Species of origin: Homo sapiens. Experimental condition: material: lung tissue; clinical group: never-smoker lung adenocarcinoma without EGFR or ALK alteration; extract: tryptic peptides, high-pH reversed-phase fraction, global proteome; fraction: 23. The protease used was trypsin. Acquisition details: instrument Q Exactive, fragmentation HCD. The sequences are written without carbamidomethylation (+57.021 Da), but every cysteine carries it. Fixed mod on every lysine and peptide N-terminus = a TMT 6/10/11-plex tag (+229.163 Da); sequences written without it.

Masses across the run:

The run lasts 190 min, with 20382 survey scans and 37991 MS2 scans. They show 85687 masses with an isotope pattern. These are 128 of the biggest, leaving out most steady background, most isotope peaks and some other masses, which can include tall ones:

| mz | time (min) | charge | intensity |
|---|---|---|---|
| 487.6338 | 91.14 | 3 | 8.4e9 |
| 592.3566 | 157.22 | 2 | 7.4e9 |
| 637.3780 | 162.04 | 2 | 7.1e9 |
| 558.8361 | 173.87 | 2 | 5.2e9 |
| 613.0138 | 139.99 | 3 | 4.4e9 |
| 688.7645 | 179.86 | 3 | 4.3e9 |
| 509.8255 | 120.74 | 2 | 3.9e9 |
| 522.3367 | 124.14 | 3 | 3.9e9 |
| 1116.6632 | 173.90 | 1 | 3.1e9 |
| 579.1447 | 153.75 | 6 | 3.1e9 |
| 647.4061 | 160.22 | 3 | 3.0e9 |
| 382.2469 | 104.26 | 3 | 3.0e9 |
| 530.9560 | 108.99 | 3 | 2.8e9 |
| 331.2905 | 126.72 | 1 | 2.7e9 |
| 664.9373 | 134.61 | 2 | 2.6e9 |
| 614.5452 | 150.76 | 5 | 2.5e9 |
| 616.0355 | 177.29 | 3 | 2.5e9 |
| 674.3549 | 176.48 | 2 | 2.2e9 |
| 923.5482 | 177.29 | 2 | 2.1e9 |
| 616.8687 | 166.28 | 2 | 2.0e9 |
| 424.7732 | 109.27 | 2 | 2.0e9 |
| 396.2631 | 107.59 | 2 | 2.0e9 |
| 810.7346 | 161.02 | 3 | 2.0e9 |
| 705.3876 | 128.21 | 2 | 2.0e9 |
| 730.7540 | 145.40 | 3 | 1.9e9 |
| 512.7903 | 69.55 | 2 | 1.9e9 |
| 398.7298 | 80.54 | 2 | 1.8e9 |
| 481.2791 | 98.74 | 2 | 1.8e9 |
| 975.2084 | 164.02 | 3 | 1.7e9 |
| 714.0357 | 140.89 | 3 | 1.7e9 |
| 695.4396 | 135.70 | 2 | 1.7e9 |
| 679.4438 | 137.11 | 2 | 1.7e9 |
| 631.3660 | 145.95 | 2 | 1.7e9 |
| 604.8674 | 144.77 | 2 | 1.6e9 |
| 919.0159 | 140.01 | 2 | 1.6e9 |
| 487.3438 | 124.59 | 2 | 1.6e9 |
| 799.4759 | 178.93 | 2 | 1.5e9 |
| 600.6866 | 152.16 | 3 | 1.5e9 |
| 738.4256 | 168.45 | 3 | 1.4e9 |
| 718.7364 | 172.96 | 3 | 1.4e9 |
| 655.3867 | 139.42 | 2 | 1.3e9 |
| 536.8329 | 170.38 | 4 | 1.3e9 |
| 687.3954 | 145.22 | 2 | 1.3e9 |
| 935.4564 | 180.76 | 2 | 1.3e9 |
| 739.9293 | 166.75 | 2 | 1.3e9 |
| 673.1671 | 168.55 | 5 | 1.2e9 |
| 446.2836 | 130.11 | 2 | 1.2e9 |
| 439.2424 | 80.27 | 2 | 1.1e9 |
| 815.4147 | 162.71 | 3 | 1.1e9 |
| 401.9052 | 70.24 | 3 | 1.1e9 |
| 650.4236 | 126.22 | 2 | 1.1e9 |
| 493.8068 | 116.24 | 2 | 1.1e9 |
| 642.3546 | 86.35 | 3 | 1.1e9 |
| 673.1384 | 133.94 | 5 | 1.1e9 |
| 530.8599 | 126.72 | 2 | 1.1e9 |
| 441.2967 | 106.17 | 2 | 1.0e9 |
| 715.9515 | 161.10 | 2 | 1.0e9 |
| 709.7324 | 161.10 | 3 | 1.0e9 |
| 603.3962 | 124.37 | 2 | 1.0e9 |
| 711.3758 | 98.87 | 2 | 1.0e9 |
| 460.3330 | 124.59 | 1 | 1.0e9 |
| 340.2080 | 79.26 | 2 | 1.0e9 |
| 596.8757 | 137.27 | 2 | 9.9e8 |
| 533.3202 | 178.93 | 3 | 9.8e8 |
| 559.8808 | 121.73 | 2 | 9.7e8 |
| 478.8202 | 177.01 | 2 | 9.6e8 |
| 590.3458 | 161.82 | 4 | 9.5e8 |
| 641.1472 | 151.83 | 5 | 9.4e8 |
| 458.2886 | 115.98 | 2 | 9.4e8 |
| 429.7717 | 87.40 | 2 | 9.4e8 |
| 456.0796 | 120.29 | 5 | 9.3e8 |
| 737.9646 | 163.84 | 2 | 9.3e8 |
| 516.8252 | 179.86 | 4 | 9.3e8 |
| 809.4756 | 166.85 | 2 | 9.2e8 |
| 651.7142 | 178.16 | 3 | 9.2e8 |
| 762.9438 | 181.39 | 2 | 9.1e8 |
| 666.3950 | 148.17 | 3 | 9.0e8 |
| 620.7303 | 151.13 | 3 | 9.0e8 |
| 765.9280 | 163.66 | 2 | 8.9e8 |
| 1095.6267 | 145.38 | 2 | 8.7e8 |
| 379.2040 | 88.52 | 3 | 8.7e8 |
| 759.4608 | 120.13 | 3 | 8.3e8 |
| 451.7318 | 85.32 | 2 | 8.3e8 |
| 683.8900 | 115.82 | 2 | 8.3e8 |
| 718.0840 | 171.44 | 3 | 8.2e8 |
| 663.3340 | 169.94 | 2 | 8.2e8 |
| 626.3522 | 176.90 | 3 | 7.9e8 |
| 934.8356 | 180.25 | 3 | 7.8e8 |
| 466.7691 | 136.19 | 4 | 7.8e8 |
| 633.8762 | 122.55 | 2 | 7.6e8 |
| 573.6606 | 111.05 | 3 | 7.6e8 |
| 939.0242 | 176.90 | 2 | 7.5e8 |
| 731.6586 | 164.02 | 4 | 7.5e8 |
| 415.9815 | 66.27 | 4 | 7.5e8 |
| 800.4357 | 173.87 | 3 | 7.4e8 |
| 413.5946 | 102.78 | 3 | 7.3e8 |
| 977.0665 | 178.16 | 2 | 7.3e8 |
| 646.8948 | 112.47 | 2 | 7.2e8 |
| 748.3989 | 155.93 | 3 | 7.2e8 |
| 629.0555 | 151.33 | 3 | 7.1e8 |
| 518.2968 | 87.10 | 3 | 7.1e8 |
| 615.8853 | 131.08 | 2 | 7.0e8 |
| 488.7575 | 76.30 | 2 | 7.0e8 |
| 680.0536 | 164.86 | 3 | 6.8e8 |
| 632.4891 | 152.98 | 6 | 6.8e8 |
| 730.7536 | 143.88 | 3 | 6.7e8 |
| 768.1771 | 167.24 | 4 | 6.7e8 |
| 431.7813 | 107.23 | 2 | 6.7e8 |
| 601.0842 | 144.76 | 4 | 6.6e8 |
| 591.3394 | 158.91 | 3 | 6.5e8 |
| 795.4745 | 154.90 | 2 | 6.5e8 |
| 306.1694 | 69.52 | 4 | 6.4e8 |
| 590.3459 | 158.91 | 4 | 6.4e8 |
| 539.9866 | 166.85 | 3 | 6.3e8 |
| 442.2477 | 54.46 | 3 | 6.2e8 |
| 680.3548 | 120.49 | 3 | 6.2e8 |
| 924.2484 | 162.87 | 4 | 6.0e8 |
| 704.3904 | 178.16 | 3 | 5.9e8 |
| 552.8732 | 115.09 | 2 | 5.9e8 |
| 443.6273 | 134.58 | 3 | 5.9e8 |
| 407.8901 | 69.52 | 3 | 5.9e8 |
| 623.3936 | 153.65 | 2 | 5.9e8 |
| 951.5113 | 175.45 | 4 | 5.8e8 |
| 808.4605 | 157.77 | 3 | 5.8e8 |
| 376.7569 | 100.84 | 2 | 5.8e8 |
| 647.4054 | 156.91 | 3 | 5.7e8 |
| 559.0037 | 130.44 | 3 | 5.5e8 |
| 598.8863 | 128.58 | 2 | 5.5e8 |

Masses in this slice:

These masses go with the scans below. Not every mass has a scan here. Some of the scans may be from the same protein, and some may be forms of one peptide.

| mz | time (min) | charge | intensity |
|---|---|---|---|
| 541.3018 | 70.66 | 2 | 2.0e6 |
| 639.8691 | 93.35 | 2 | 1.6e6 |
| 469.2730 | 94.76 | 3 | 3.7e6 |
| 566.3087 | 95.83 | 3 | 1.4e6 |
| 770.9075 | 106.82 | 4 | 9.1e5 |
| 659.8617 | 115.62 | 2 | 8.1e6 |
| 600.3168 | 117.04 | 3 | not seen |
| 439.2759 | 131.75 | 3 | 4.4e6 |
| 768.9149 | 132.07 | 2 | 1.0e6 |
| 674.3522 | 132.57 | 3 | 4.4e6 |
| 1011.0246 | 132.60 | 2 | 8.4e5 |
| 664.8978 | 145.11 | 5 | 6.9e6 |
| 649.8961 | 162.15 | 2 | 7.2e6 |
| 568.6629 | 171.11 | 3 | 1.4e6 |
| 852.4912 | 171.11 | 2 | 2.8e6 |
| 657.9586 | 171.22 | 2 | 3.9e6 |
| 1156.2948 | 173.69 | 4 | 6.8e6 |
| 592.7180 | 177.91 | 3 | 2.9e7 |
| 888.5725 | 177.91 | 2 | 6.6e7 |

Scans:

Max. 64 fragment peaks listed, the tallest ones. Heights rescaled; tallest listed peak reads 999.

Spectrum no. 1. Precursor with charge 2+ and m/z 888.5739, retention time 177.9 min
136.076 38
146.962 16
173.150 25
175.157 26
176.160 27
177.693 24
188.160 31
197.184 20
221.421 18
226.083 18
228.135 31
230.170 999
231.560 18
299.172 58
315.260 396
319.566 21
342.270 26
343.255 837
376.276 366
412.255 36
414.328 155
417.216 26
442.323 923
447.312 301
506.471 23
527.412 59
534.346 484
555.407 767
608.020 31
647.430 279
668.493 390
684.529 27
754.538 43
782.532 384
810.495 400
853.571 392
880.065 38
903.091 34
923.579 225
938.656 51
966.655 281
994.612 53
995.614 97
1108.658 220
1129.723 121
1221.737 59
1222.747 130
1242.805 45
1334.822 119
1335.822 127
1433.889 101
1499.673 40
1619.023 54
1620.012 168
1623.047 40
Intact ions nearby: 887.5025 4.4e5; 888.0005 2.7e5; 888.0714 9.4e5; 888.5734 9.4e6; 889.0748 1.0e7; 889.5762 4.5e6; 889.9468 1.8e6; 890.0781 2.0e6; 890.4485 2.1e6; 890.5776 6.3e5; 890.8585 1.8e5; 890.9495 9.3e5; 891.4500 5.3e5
Sequences that fit: {"LVLLNAIYLSAK": 0.99}
Protein: Plasma protease C1 inhibitor (SERPING1, P05155)
Ions assigned:
136.076 38 Y immonium
146.962 16 ?
173.150 25 ?
175.157 26 ?
176.160 27 ?
177.693 24 ?
188.160 31 ?
197.184 20 ?
221.421 18 ?
226.083 18 ?
228.135 31 internal LN
230.170 999 tag ion
231.560 18 ?
299.172 58 internal LNA
315.260 396 a1+
319.566 21 ?
342.270 26 ?
343.255 837 b1+
376.276 366 y1+
412.255 36 internal LLNA
414.328 155 a2+
417.216 26 ?
442.323 923 b2+
447.312 301 y2+
506.471 23 ?
527.412 59 a3+
534.346 484 y3+
555.407 767 b3+
608.020 31 ?
647.430 279 y4+
668.493 390 b4+
684.529 27 ?
754.538 43 a5+
782.532 384 b5+
810.495 400 y5+
853.571 392 b6+
880.065 38 parent-NH3++
903.091 34 ?
923.579 225 y6+
938.656 51 a7+
966.655 281 b7+
994.612 53 y7+
995.614 97 ?
1108.658 220 y8+
1129.723 121 b8+
1221.737 59 y9+
1222.747 130 ?
1242.805 45 b9+
1334.822 119 y10+
1335.822 127 y10+ iso1
1433.889 101 y11+
1499.673 40 ?
1619.023 54 ?
1620.012 168 ?
1623.047 40 ?

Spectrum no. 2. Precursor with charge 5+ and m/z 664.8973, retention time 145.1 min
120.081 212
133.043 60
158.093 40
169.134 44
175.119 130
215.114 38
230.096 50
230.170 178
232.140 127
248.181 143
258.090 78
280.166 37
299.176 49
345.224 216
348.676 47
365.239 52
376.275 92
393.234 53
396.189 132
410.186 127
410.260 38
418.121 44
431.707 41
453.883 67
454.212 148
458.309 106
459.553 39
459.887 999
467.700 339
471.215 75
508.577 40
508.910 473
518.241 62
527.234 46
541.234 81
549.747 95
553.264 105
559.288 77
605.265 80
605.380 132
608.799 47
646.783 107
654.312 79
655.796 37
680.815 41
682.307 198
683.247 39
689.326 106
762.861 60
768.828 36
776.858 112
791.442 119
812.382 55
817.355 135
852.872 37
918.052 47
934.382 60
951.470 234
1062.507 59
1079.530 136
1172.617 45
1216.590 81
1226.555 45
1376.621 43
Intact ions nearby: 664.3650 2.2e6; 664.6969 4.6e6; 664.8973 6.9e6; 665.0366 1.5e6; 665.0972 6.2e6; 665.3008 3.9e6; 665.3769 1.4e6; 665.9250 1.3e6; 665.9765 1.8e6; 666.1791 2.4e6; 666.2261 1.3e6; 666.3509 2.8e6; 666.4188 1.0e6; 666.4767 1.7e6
Sequences that fit: {"YCEHDFQM(ox)LFAPCCHQCGEFIIGR": 0.90}
Protein: LIM and senescent cell antigen-like-containing domain protein 1 (LIMS1, P48059) (or a close relative)
Ions assigned:
120.081 212 F immonium
133.043 60 C(cam) immonium
158.093 40 y1-NH3+
169.134 44 ?
175.119 130 y1+
215.114 38 y2-NH3+
230.096 50 internal PC-CO
230.170 178 tag ion
232.140 127 y2+
248.181 143 ?
258.090 78 internal PC
280.166 37 ?
299.176 49 ?
345.224 216 y3+
348.676 47 ?
365.239 52 a1+
376.275 92 ?
393.234 53 b1+
396.189 132 ?
410.186 127 b4++
410.260 38 ?
418.121 44 internal PCC
431.707 41 ?
453.883 67 ?
454.212 148 ?
458.309 106 y4+
459.553 39 ?
459.887 999 ?
467.700 339 b5++
471.215 75 ?
508.577 40 ?
508.910 473 ?
518.241 62 ?
527.234 46 ?
541.234 81 b6++
549.747 95 ?
553.264 105 b2+
559.288 77 ?
605.265 80 b7++
605.380 132 y5+
608.799 47 y10++
646.783 107 ?
654.312 79 a3+
655.796 37 ?
680.815 41 ?
682.307 198 b3+
683.247 39 ?
689.326 106 ?
762.861 60 ?
768.828 36 y12++
776.858 112 ?
791.442 119 y7+
812.382 55 ?
817.355 135 y13++
852.872 37 y14++
918.052 47 ?
934.382 60 ?
951.470 234 y8+
1062.507 59 y9-NH3+
1079.530 136 y9+
1172.617 45 ?
1216.590 81 y10+
1226.555 45 ?
1376.621 43 y11+

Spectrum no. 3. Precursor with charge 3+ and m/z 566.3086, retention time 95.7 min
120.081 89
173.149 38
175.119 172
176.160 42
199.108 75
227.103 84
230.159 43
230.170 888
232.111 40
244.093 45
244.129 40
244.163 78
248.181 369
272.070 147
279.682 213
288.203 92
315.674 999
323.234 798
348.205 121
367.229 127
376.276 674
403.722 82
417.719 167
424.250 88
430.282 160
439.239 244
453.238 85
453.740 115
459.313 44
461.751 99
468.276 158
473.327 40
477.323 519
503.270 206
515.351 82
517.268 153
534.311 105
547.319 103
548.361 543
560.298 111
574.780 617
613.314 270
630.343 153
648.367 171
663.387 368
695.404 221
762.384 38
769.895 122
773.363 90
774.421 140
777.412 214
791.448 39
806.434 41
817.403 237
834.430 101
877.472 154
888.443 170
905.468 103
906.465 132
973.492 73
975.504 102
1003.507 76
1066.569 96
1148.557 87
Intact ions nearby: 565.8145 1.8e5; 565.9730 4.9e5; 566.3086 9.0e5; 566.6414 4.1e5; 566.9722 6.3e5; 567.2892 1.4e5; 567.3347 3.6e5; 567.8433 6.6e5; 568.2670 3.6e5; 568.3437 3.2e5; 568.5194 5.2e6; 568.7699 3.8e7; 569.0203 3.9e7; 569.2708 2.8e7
Sequences that fit: no peptide assigned

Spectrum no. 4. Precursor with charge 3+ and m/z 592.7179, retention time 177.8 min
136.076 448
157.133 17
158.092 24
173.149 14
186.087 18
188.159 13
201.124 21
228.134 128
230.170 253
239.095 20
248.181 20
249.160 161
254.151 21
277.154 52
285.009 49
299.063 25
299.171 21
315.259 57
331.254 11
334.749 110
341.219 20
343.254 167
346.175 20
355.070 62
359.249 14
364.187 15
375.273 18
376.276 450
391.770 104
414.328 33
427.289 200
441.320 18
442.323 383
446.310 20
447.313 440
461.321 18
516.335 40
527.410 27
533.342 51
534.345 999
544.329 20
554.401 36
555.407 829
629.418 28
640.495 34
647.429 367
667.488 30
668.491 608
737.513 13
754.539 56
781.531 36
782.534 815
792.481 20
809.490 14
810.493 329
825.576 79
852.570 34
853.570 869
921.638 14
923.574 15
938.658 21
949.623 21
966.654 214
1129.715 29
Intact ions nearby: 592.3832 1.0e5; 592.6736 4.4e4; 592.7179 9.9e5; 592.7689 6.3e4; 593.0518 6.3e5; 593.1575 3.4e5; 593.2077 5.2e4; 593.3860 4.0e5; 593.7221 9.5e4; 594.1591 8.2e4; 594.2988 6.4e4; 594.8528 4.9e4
Same neutral mass as scan 1, in a different charge state and at about the same time. Recurring here: scan 1's b7+, b8+, y1+, y2+, y3+, y4+, y5+ and y6+.
Sequences that fit: {"LVLLNAIYLSAK": 0.99}
Protein: Plasma protease C1 inhibitor (SERPING1, P05155)
Ions assigned:
136.076 448 Y immonium
157.133 17 ?
158.092 24 internal NA-CO
173.149 14 ?
186.087 18 internal NA
188.159 13 ?
201.124 21 internal LS
228.134 128 internal LN
230.170 253 tag ion
239.095 20 ?
248.181 20 ?
249.160 161 internal IY-CO
254.151 21 ?
277.154 52 internal IY
285.009 49 ?
299.063 25 ?
299.171 21 internal LNA
315.259 57 a1+
331.254 11 ?
334.749 110 ?
341.219 20 internal LLN
343.254 167 b1+
346.175 20 internal YLS-H2O
355.070 62 ?
359.249 14 y1-NH3+
364.187 15 internal YLS
375.273 18 ?
376.276 450 y1+
391.770 104 ?
414.328 33 a2+
427.289 200 ?
441.320 18 ?
442.323 383 b2+
446.310 20 ?
447.313 440 y2+
461.321 18 ?
516.335 40 y3-H2O+
527.410 27 a3+
533.342 51 ?
534.345 999 y3+
544.329 20 ?
554.401 36 ?
555.407 829 b3+
629.418 28 y4-H2O+
640.495 34 a4+
647.429 367 y4+
667.488 30 ?
668.491 608 b4+
737.513 13 ?
754.539 56 a5+
781.531 36 ?
782.534 815 b5+
792.481 20 y5-H2O+
809.490 14 ?
810.493 329 y5+
825.576 79 a6+
852.570 34 ?
853.570 869 b6+
921.638 14 ?
923.574 15 y6+
938.658 21 a7+
949.623 21 b7-NH3+
966.654 214 b7+
1129.715 29 b8+

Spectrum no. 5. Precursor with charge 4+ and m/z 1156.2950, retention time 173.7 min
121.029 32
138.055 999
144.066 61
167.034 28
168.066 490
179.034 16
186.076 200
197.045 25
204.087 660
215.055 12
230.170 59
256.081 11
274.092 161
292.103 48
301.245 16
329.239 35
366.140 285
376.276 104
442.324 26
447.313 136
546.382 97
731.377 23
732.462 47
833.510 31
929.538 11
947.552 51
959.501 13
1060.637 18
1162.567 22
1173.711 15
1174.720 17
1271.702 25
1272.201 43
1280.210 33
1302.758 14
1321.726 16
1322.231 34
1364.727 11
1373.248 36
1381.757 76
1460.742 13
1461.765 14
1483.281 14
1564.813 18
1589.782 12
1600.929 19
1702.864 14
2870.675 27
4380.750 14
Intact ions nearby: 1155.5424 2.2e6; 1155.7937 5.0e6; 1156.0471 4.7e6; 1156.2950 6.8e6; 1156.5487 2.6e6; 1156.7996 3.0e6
Sequences that fit: {"VLSNNSDANLELINTWVAK carrying about 2061 Da of N-glycan of unsettled composition, taking the precursor as the M+2 isotope peak": 0.90}
Protein: Plasma protease C1 inhibitor (SERPING1, P05155)
Ions assigned:
121.029 32 ?
138.055 999 ox HexNAc fragment
144.066 61 ox HexNAc fragment
167.034 28 ?
168.066 490 ox HexNAc-2H2O
179.034 16 ?
186.076 200 ox HexNAc-H2O
197.045 25 ?
204.087 660 ox HexNAc
215.055 12 ?
230.170 59 tag ion
256.081 11 ?
274.092 161 ?
292.103 48 ?
301.245 16 a1+
329.239 35 b1+
366.140 285 ox HexHexNAc
376.276 104 y1+
442.324 26 b2+
447.313 136 y2+
546.382 97 y3+
731.377 23 ?
732.462 47 y4+
833.510 31 y5+
929.538 11 y6-H2O+
947.552 51 y6+
959.501 13 b7+
1060.637 18 y7+
1162.567 22 ?
1173.711 15 y8+
1174.720 17 y8+ iso1
1271.702 25 ?
1272.201 43 ?
1280.210 33 Y0++
1302.758 14 y9+
1321.726 16 ?
1322.231 34 ?
1364.727 11 ?
1373.248 36 ?
1381.757 76 Y1++
1460.742 13 ?
1461.765 14 ?
1483.281 14 Y2++
1564.813 18 ?
1589.782 12 ?
1600.929 19 y12+
1702.864 14 ?
2870.675 27 ?
4380.750 14 ?

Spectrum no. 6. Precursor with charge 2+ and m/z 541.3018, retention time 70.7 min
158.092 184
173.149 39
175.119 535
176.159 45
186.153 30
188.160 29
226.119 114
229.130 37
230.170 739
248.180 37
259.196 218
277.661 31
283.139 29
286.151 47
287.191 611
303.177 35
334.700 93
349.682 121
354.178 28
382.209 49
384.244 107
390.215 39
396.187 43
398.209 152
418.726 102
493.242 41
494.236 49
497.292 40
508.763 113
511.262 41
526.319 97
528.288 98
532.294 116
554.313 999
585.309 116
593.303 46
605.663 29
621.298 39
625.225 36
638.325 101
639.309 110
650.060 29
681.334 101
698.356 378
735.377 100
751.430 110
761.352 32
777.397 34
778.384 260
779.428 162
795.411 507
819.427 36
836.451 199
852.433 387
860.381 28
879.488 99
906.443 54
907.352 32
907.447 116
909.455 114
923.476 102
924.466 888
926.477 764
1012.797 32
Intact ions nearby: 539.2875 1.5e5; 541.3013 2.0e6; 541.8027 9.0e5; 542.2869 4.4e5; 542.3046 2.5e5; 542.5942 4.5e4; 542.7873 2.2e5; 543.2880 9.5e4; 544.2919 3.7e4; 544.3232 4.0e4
Sequences that fit: {"GPP(ox)GPQGAR": 0.90}
Protein: Collagen alpha-1(I) chain (COL1A1, P02452) (or a close relative)
Ions assigned:
158.092 184 y1-NH3+
173.149 39 ?
175.119 535 y1+
176.159 45 ?
186.153 30 ?
188.160 29 ?
226.119 114 internal PQ
229.130 37 y2-NH3+
230.170 739 tag ion
248.180 37 ?
259.196 218 a1+
277.661 31 ?
283.139 29 internal GPQ
286.151 47 y3-NH3+
287.191 611 b1+
303.177 35 y3+
334.700 93 ?
349.682 121 y7++
354.178 28 internal PQGA
382.209 49 ?
384.244 107 b2+
390.215 39 ?
396.187 43 internal P(ox)GPQ
398.209 152 y8++
418.726 102 ?
493.242 41 internal PP(ox)GPQ
494.236 49 ?
497.292 40 b3+
508.763 113 ?
511.262 41 y5-NH3+
526.319 97 a4+
528.288 98 y5+
532.294 116 parent-H2O++
554.313 999 b4+
585.309 116 y6+
593.303 46 ?
605.663 29 ?
621.298 39 ?
625.225 36 ?
638.325 101 ?
639.309 110 ?
650.060 29 ?
681.334 101 y7-NH3+
698.356 378 y7+
735.377 100 ?
751.430 110 a6+
761.352 32 ?
777.397 34 ?
778.384 260 y8-NH3+
779.428 162 b6+
795.411 507 y8+
819.427 36 b7-NH3+
836.451 199 b7+
852.433 387 ?
860.381 28 ?
879.488 99 ?
906.443 54 ?
907.352 32 ?
907.447 116 ?
909.455 114 ?
923.476 102 ?
924.466 888 ?
926.477 764 ?
1012.797 32 ?

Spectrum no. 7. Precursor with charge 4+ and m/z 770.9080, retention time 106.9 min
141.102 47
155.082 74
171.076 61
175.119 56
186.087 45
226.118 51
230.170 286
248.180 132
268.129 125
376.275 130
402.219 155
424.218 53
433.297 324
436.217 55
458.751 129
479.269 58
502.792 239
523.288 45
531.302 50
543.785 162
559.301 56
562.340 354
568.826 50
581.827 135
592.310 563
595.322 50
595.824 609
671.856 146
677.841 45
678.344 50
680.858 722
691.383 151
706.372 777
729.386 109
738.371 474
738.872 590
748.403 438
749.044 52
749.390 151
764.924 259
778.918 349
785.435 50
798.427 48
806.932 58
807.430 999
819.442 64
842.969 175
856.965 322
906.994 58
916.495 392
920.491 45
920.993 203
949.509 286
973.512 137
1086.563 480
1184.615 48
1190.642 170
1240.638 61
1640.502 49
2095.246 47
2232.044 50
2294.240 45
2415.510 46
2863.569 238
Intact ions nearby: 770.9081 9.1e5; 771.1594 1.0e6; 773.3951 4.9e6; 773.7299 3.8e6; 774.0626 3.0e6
Sequences that fit: no peptide assigned

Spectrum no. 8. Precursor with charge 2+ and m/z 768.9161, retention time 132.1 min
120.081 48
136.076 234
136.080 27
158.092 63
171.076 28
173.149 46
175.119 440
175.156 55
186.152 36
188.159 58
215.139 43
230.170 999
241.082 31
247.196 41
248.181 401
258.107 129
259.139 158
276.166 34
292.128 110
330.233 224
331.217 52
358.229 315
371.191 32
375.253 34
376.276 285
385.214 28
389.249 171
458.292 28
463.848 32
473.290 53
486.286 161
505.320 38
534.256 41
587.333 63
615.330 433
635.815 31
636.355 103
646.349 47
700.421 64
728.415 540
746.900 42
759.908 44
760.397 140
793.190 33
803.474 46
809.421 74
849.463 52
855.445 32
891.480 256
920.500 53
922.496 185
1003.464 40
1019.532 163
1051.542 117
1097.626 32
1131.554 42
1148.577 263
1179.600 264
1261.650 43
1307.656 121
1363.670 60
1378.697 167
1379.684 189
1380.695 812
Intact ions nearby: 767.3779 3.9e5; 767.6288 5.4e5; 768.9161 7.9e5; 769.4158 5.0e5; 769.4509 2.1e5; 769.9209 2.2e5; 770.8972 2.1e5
Sequences that fit: {"QQEIYQELTR": 0.99}
Protein: CD209 antigen (CD209, Q9NNX6)
Ions assigned:
120.081 48 ?
136.076 234 Y immonium
136.080 27 ?
158.092 63 y1-NH3+
171.076 28 ?
173.149 46 ?
175.119 440 y1+
175.156 55 ?
186.152 36 ?
188.159 58 ?
215.139 43 internal LT
230.170 999 tag ion
241.082 31 ?
247.196 41 ?
248.181 401 ?
258.107 129 internal QE
259.139 158 y2-NH3+
276.166 34 y2+
292.128 110 internal YQ
330.233 224 a1+
331.217 52 ?
358.229 315 b1+
371.191 32 internal QEI
375.253 34 ?
376.276 285 ?
385.214 28 ?
389.249 171 y3+
458.292 28 a2+
463.848 32 ?
473.290 53 ?
486.286 161 b2+
505.320 38 ?
534.256 41 internal QEIY
587.333 63 a3+
615.330 433 b3+
635.815 31 ?
636.355 103 ?
646.349 47 y5+
700.421 64 a4+
728.415 540 b4+
746.900 42 ?
759.908 44 parent-H2O++
760.397 140 parent-NH3++
793.190 33 ?
803.474 46 ?
809.421 74 y6+
849.463 52 ?
855.445 32 ?
891.480 256 b5+
920.500 53 ?
922.496 185 y7+
1003.464 40 ?
1019.532 163 b6+
1051.542 117 y8+
1097.626 32 ?
1131.554 42 b7-NH3+
1148.577 263 b7+
1179.600 264 y9+
1261.650 43 b8+
1307.656 121 ?
1363.670 60 ?
1378.697 167 ?
1379.684 189 ?
1380.695 812 ?

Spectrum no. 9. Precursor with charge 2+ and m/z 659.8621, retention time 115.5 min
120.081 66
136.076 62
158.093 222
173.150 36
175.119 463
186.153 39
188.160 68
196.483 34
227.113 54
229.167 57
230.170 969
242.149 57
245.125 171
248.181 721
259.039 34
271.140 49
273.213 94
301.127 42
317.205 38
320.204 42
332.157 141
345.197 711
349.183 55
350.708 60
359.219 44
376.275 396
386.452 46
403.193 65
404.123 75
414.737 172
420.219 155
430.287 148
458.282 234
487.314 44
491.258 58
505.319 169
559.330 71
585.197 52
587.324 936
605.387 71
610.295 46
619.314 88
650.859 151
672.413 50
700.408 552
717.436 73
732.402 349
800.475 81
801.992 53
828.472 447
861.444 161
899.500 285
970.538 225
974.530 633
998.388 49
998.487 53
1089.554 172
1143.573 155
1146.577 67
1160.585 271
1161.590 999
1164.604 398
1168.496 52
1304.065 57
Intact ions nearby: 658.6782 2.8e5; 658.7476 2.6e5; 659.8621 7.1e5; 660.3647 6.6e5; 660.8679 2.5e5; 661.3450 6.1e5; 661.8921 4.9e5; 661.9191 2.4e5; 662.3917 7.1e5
Sequences that fit: {"DLELQAASSR": 0.99}
Protein: Protein unc-13 homolog D (UNC13D, Q70J99)
Ions assigned:
120.081 66 ?
136.076 62 ?
158.093 222 y1-NH3+
173.150 36 ?
175.119 463 y1+
186.153 39 ?
188.160 68 ?
196.483 34 ?
227.113 54 ?
229.167 57 ?
230.170 969 tag ion
242.149 57 internal LQ
245.125 171 y2-NH3+
248.181 721 ?
259.039 34 ?
271.140 49 internal QAA
273.213 94 ?
301.127 42 ?
317.205 38 a1+
320.204 42 ?
332.157 141 y3-NH3+
345.197 711 b1+
349.183 55 y3+
350.708 60 ?
359.219 44 ?
376.275 396 ?
386.452 46 ?
403.193 65 y4-NH3+
404.123 75 ?
414.737 172 ?
420.219 155 y4+
430.287 148 a2+
458.282 234 b2+
487.314 44 ?
491.258 58 y5+
505.319 169 ?
559.330 71 a3+
585.197 52 ?
587.324 936 b3+
605.387 71 ?
610.295 46 ?
619.314 88 y6+
650.859 151 parent-H2O++
672.413 50 a4+
700.408 552 b4+
717.436 73 ?
732.402 349 y7+
800.475 81 a5+
801.992 53 ?
828.472 447 b5+
861.444 161 y8+
899.500 285 b6+
970.538 225 b7+
974.530 633 y9+
998.388 49 ?
998.487 53 ?
1089.554 172 ?
1143.573 155 ?
1146.577 67 ?
1160.585 271 ?
1161.590 999 ?
1164.604 398 ?
1168.496 52 ?
1304.065 57 ?

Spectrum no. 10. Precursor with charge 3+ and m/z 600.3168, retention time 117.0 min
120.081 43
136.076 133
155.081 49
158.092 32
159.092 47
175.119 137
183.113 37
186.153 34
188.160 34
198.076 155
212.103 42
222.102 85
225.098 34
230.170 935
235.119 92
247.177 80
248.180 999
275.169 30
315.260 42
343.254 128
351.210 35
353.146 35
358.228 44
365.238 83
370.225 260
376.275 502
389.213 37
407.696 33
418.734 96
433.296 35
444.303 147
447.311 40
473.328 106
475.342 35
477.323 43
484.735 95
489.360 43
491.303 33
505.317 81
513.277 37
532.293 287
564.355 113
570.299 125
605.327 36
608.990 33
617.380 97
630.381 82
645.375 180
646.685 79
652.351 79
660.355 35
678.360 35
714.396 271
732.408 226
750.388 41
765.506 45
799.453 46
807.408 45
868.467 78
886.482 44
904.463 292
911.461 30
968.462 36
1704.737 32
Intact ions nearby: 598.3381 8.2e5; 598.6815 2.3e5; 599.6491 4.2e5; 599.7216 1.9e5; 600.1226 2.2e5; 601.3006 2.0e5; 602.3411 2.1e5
Sequences that fit: {"STGGISVPGPM(ox)GPSGPR": 0.60, "STGGISVP(ox)GPMGPSGPR": 0.10}
Same sequence; the site is what is uncertain.
Protein: Collagen alpha-1(I) chain (COL1A1, P02452), if the peptide is right
Ions assigned under the best match:
120.081 43 ?
136.076 133 ?
155.081 49 ?
158.092 32 y1-NH3+
159.092 47 ?
175.119 137 y1+
183.113 37 ?
186.153 34 ?
188.160 34 ?
198.076 155 ?
212.103 42 ?
222.102 85 ?
225.098 34 ?
230.170 935 tag ion
235.119 92 ?
247.177 80 ?
248.180 999 ?
275.169 30 ?
315.260 42 ?
343.254 128 ?
351.210 35 ?
353.146 35 ?
358.228 44 ?
365.238 83 ?
370.225 260 ?
376.275 502 ?
389.213 37 ?
407.696 33 y8++
418.734 96 ?
433.296 35 ?
444.303 147 ?
447.311 40 ?
473.328 106 ?
475.342 35 ?
477.323 43 ?
484.735 95 y10++
489.360 43 ?
491.303 33 ?
505.317 81 ?
513.277 37 y5+
532.293 287 b4+
564.355 113 ?
570.299 125 y6+
605.327 36 ?
608.990 33 ?
617.380 97 a5+
630.381 82 ?
645.375 180 b5+
646.685 79 ?
652.351 79 ?
660.355 35 ?
678.360 35 ?
714.396 271 b6-H2O+
732.408 226 b6+
750.388 41 y8-CH4SO+
765.506 45 ?
799.453 46 ?
807.408 45 y9-CH4SO+
868.467 78 ?
886.482 44 ?
904.463 292 y10-CH4SO+
911.461 30 ?
968.462 36 y10+
1704.737 32 ?

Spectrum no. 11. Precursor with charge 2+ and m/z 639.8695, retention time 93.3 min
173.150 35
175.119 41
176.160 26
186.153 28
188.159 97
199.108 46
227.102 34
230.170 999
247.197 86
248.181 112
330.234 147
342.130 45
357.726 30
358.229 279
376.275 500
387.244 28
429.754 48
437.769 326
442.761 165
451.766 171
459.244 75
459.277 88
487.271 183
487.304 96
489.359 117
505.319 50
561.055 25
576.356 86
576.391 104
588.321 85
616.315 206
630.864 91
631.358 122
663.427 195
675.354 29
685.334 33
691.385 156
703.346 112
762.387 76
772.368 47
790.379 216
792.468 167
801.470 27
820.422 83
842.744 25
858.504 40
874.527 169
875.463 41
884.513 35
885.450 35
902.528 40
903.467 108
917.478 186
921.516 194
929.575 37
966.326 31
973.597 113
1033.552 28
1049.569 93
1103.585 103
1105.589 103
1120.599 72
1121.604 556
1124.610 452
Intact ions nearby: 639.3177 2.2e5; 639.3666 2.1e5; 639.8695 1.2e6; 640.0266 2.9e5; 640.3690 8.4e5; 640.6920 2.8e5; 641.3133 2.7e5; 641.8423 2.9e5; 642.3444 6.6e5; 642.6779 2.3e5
Sequences that fit: {"QEESSLK": 0.99}
Protein: Serine/threonine-protein kinase WNK1 (WNK1, Q9H4A3)
Ions assigned:
173.150 35 ?
175.119 41 ?
176.160 26 ?
186.153 28 ?
188.159 97 ?
199.108 46 ?
227.102 34 ?
230.170 999 tag ion
247.197 86 ?
248.181 112 ?
330.234 147 a1+
342.130 45 ?
357.726 30 ?
358.229 279 b1+
376.275 500 y1+
387.244 28 ?
429.754 48 ?
437.769 326 ?
442.761 165 ?
451.766 171 ?
459.244 75 ?
459.277 88 a2+
487.271 183 b2+
487.304 96 ?
489.359 117 y2+
505.319 50 ?
561.055 25 ?
576.356 86 ?
576.391 104 y3+
588.321 85 a3+
616.315 206 b3+
630.864 91 parent-H2O++
631.358 122 parent-NH3++
663.427 195 y4+
675.354 29 a4+
685.334 33 b4-H2O+
691.385 156 ?
703.346 112 b4+
762.387 76 a5+
772.368 47 b5-H2O+
790.379 216 b5+
792.468 167 y5+
801.470 27 ?
820.422 83 ?
842.744 25 ?
858.504 40 ?
874.527 169 ?
875.463 41 a6+
884.513 35 ?
885.450 35 b6-H2O+
902.528 40 ?
903.467 108 b6+
917.478 186 ?
921.516 194 y6+
929.575 37 ?
966.326 31 ?
973.597 113 ?
1033.552 28 ?
1049.569 93 ?
1103.585 103 ?
1105.589 103 ?
1120.599 72 ?
1121.604 556 ?
1124.610 452 ?

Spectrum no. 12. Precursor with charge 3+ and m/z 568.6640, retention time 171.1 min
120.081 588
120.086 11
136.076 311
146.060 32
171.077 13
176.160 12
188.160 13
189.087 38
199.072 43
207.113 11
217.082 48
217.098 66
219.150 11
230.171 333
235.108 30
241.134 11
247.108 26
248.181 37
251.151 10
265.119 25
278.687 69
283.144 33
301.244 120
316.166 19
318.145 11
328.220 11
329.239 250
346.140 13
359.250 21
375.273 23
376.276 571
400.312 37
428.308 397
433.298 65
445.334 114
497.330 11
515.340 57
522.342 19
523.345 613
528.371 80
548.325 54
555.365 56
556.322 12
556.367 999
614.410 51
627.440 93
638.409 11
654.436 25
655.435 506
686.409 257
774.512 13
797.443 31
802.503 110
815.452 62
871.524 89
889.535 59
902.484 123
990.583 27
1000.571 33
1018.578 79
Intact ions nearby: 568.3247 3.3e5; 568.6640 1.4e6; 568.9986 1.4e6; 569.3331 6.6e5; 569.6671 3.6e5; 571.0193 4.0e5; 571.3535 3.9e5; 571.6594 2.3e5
Sequences that fit: {"VVQVFSEYFK": 0.99}
Protein: AP-1 complex subunit mu-1 (AP1M1, Q9BXS5)
Ions assigned:
120.081 588 F immonium
120.086 11 ?
136.076 311 Y immonium
146.060 32 ?
171.077 13 ?
176.160 12 ?
188.160 13 ?
189.087 38 internal SE-CO
199.072 43 internal SE-H2O
207.113 11 internal FS-CO
217.082 48 internal SE
217.098 66 internal FS-H2O
219.150 11 ?
230.171 333 tag ion
235.108 30 internal FS
241.134 11 ?
247.108 26 ?
248.181 37 ?
251.151 10 ?
265.119 25 ?
278.687 69 ?
283.144 33 ?
301.244 120 a1+
316.166 19 ?
318.145 11 ?
328.220 11 ?
329.239 250 b1+
346.140 13 ?
359.250 21 y1-NH3+
375.273 23 ?
376.276 571 y1+
400.312 37 a2+
428.308 397 b2+
433.298 65 ?
445.334 114 ?
497.330 11 ?
515.340 57 ?
522.342 19 ?
523.345 613 y2+
528.371 80 a3+
548.325 54 ?
555.365 56 ?
556.322 12 ?
556.367 999 b3+
614.410 51 ?
627.440 93 a4+
638.409 11 b4-NH3+
654.436 25 ?
655.435 506 b4+
686.409 257 y3+
774.512 13 a5+
797.443 31 y4-H2O+
802.503 110 b5+
815.452 62 y4+
871.524 89 b6-H2O+
889.535 59 b6+
902.484 123 y5+
990.583 27 a7+
1000.571 33 b7-H2O+
1018.578 79 b7+

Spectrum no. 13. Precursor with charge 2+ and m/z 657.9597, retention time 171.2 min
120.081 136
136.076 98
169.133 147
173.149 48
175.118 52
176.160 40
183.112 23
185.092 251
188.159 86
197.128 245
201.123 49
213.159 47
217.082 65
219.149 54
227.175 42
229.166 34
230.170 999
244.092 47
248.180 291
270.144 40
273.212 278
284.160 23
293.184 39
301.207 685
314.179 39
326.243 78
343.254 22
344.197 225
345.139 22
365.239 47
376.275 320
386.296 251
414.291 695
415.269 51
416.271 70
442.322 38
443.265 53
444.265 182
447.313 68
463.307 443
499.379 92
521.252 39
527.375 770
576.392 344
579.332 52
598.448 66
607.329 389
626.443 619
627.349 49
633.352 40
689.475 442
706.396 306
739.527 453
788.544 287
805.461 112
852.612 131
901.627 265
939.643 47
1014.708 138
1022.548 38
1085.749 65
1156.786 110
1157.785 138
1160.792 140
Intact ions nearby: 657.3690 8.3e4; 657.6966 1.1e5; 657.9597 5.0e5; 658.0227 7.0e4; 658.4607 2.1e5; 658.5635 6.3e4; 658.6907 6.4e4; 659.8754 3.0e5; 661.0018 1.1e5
Sequences that fit: {"AILVLLSK": 0.99}
Protein: MHC class II regulatory factor RFX1 (RFX1, P22670)
Ions assigned:
120.081 136 ?
136.076 98 ?
169.133 147 ?
173.149 48 ?
175.118 52 ?
176.160 40 ?
183.112 23 internal LS-H2O
185.092 251 ?
188.159 86 ?
197.128 245 ?
201.123 49 internal LS
213.159 47 internal LV
217.082 65 ?
219.149 54 ?
227.175 42 internal IL
229.166 34 ?
230.170 999 tag ion
244.092 47 ?
248.180 291 ?
270.144 40 ?
273.212 278 a1+
284.160 23 ?
293.184 39 ?
301.207 685 b1+
314.179 39 ?
326.243 78 internal ILV
343.254 22 ?
344.197 225 ?
345.139 22 ?
365.239 47 ?
376.275 320 y1+
386.296 251 a2+
414.291 695 b2+
415.269 51 ?
416.271 70 ?
442.322 38 ?
443.265 53 ?
444.265 182 ?
447.313 68 ?
463.307 443 y2+
499.379 92 a3+
521.252 39 ?
527.375 770 b3+
576.392 344 y3+
579.332 52 ?
598.448 66 a4+
607.329 389 ?
626.443 619 b4+
627.349 49 ?
633.352 40 ?
689.475 442 y4+
706.396 306 ?
739.527 453 b5+
788.544 287 y5+
805.461 112 ?
852.612 131 b6+
901.627 265 y6+
939.643 47 b7+
1014.708 138 y7+
1022.548 38 ?
1085.749 65 ?
1156.786 110 ?
1157.785 138 ?
1160.792 140 ?

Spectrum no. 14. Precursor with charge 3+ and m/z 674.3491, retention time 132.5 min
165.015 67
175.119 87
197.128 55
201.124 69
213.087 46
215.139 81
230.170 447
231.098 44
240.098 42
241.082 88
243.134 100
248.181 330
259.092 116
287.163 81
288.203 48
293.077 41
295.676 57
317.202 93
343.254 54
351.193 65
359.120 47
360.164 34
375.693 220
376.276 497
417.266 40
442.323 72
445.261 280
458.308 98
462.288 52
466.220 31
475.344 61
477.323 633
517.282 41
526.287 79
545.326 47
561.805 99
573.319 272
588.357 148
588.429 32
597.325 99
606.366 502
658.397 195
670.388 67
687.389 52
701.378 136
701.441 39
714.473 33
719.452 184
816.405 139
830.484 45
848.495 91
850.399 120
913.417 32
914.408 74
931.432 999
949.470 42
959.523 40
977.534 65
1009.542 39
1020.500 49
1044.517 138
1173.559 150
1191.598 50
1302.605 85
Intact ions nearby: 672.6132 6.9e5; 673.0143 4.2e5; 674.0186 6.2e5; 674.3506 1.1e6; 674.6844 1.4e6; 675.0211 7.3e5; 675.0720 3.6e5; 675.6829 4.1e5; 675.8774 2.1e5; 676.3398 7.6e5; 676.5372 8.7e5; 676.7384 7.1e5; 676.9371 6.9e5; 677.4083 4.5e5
Sequences that fit: {"SQQQDDIEELETK": 0.90}
Protein: Serine/threonine-protein kinase WNK1 (WNK1, Q9H4A3)
Ions assigned:
165.015 67 ?
175.119 87 ?
197.128 55 ?
201.124 69 ?
213.087 46 internal ET-H2O
215.139 81 internal IE-CO
230.170 447 tag ion
231.098 44 internal ET
240.098 42 ?
241.082 88 internal EE-H2O
243.134 100 internal IE
248.181 330 ?
259.092 116 internal EE
287.163 81 ?
288.203 48 ?
293.077 41 ?
295.676 57 ?
317.202 93 b1+
343.254 54 ?
351.193 65 ?
359.120 47 internal QDD
360.164 34 ?
375.693 220 ?
376.276 497 y1+
417.266 40 a2+
442.323 72 ?
445.261 280 b2+
458.308 98 ?
462.288 52 ?
466.220 31 ?
475.344 61 ?
477.323 633 y2+
517.282 41 ?
526.287 79 ?
545.326 47 a3+
561.805 99 ?
573.319 272 b3+
588.357 148 y3-H2O+
588.429 32 ?
597.325 99 ?
606.366 502 y3+
658.397 195 ?
670.388 67 ?
687.389 52 ?
701.378 136 b4+
701.441 39 y4-H2O+
714.473 33 ?
719.452 184 y4+
816.405 139 b5+
830.484 45 y5-H2O+
848.495 91 y5+
850.399 120 ?
913.417 32 b6-H2O+
914.408 74 b6-NH3+
931.432 999 b6+
949.470 42 ?
959.523 40 y6-H2O+
977.534 65 y6+
1009.542 39 ?
1020.500 49 ?
1044.517 138 b7+
1173.559 150 b8+
1191.598 50 ?
1302.605 85 b9+

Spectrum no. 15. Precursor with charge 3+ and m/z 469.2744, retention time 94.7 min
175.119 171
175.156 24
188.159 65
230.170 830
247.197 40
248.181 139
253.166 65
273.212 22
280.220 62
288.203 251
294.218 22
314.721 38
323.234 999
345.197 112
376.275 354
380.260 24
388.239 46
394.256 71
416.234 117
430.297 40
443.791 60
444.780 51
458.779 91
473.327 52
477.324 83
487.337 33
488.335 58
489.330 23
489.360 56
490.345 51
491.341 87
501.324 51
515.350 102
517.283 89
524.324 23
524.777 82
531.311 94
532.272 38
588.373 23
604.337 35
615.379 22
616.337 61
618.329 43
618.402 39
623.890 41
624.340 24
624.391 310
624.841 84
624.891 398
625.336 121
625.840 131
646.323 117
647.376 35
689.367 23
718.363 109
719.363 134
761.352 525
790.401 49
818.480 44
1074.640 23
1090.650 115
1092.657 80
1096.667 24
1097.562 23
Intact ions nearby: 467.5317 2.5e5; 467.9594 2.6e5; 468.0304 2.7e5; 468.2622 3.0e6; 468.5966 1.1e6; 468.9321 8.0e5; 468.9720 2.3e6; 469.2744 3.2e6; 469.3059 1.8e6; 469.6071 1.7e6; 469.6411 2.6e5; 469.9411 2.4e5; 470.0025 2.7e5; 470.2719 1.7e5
Sequences that fit: {"DATEDLRK": 0.95}
Protein: Protein TMED8 (TMED8, Q6PL24)
Ions assigned:
175.119 171 ?
175.156 24 ?
188.159 65 ?
230.170 830 tag ion
247.197 40 ?
248.181 139 ?
253.166 65 ?
273.212 22 ?
280.220 62 ?
288.203 251 ?
294.218 22 ?
314.721 38 y3-NH3++
323.234 999 y3++
345.197 112 b1+
376.275 354 y1+
380.260 24 ?
388.239 46 a2+
394.256 71 ?
416.234 117 b2+
430.297 40 ?
443.791 60 ?
444.780 51 ?
458.779 91 ?
473.327 52 ?
477.324 83 ?
487.337 33 ?
488.335 58 ?
489.330 23 ?
489.360 56 ?
490.345 51 ?
491.341 87 ?
501.324 51 ?
515.350 102 y2-NH3+
517.283 89 b3+
524.324 23 ?
524.777 82 ?
531.311 94 y7++
532.272 38 ?
588.373 23 ?
604.337 35 ?
615.379 22 ?
616.337 61 ?
618.329 43 a4+
618.402 39 ?
623.890 41 ?
624.340 24 ?
624.391 310 ?
624.841 84 ?
624.891 398 ?
625.336 121 ?
625.840 131 ?
646.323 117 b4+
647.376 35 ?
689.367 23 ?
718.363 109 ?
719.363 134 ?
761.352 525 b5+
790.401 49 ?
818.480 44 ?
1074.640 23 ?
1090.650 115 ?
1092.657 80 ?
1096.667 24 ?
1097.562 23 ?

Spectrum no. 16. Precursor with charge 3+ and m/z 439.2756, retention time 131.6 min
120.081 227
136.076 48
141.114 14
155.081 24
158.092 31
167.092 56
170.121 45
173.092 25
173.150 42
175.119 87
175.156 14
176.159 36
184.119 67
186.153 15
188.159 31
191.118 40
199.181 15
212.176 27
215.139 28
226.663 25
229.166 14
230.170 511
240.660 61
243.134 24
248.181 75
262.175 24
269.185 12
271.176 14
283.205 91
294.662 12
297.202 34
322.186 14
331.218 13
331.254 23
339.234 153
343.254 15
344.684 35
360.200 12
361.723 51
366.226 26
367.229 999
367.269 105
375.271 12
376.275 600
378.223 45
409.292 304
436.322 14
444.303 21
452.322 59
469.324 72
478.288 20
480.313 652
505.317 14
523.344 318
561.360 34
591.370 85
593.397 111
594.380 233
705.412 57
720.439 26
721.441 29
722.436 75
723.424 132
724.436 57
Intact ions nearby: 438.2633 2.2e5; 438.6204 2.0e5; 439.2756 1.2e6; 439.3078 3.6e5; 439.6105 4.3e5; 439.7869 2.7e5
Sequences that fit: {"HLLEAFK": 0.99}
Protein: Lysine-specific demethylase PHF2 (PHF2, O75151) (or a close relative)
Ions assigned:
120.081 227 F immonium
136.076 48 ?
141.114 14 ?
155.081 24 ?
158.092 31 ?
167.092 56 ?
170.121 45 ?
173.092 25 ?
173.150 42 ?
175.119 87 ?
175.156 14 ?
176.159 36 ?
184.119 67 b1++
186.153 15 ?
188.159 31 ?
191.118 40 ?
199.181 15 ?
212.176 27 ?
215.139 28 internal LE-CO
226.663 25 ?
229.166 14 ?
230.170 511 tag ion
240.660 61 b2++
243.134 24 internal LE
248.181 75 ?
262.175 24 y2++
269.185 12 ?
271.176 14 ?
283.205 91 ?
294.662 12 ?
297.202 34 b3++
322.186 14 ?
331.218 13 ?
331.254 23 ?
339.234 153 a1+
343.254 15 ?
344.684 35 ?
360.200 12 ?
361.723 51 b4++
366.226 26 ?
367.229 999 b1+
367.269 105 ?
375.271 12 ?
376.275 600 y1+
378.223 45 ?
409.292 304 ?
436.322 14 ?
444.303 21 ?
452.322 59 a2+
469.324 72 ?
478.288 20 ?
480.313 652 b2+
505.317 14 ?
523.344 318 y2+
561.360 34 ?
591.370 85 ?
593.397 111 b3+
594.380 233 y3+
705.412 57 y4-H2O+
720.439 26 ?
721.441 29 ?
722.436 75 b4+
723.424 132 y4+
724.436 57 ?

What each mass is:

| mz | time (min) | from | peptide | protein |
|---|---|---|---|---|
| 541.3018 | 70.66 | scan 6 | GPP(ox)GPQGAR | COL1A1 (or a close relative) |
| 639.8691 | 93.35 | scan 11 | QEESSLK | WNK1 |
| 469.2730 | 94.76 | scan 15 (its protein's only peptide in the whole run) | DATEDLRK | TMED8 (rests on one peptide) |
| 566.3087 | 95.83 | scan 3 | unassigned | - |
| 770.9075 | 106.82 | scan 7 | unassigned | - |
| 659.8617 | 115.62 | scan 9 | DLELQAASSR | UNC13D |
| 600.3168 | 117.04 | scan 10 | STGGISVPGPM(ox)GPSGPR (uncertain) | COL1A1, if the peptide is right |
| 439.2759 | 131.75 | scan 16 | HLLEAFK | PHF2 (or a close relative) |
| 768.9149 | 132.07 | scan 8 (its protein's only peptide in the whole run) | QQEIYQELTR | CD209 (rests on one peptide) |
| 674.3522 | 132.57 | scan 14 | SQQQDDIEELETK | WNK1 |
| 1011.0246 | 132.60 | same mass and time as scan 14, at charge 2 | SQQQDDIEELETK | WNK1 |
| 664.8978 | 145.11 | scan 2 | YCEHDFQM(ox)LFAPCCHQCGEFIIGR | LIMS1 (or a close relative) |
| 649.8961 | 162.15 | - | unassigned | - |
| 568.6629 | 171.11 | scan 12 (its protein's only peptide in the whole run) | VVQVFSEYFK | AP1M1 (rests on one peptide) |
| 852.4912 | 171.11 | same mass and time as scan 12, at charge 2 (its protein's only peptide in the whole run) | VVQVFSEYFK | AP1M1 (rests on one peptide) |
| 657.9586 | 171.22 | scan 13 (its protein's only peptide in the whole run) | AILVLLSK | RFX1 (rests on one peptide) |
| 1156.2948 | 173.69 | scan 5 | VLSNNSDANLELINTWVAK, glycosylated (about 2061 Da of glycan, composition uncertain), taking the precursor as the M+2 isotope peak | SERPING1 |
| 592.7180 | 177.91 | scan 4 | LVLLNAIYLSAK | SERPING1 |
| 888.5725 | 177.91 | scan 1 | LVLLNAIYLSAK | SERPING1 |

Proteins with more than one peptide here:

- Scans 1, 4 and 5: 2 peptides of Plasma protease C1 inhibitor (SERPING1, P05155). These scans cover residues 250-268 and 287-298 of its 500 residues.
- Scans 11 and 14: 2 peptides of Serine/threonine-protein kinase WNK1 (WNK1, Q9H4A3). These scans cover residues 198-210 and 584-590 of its 2382 residues.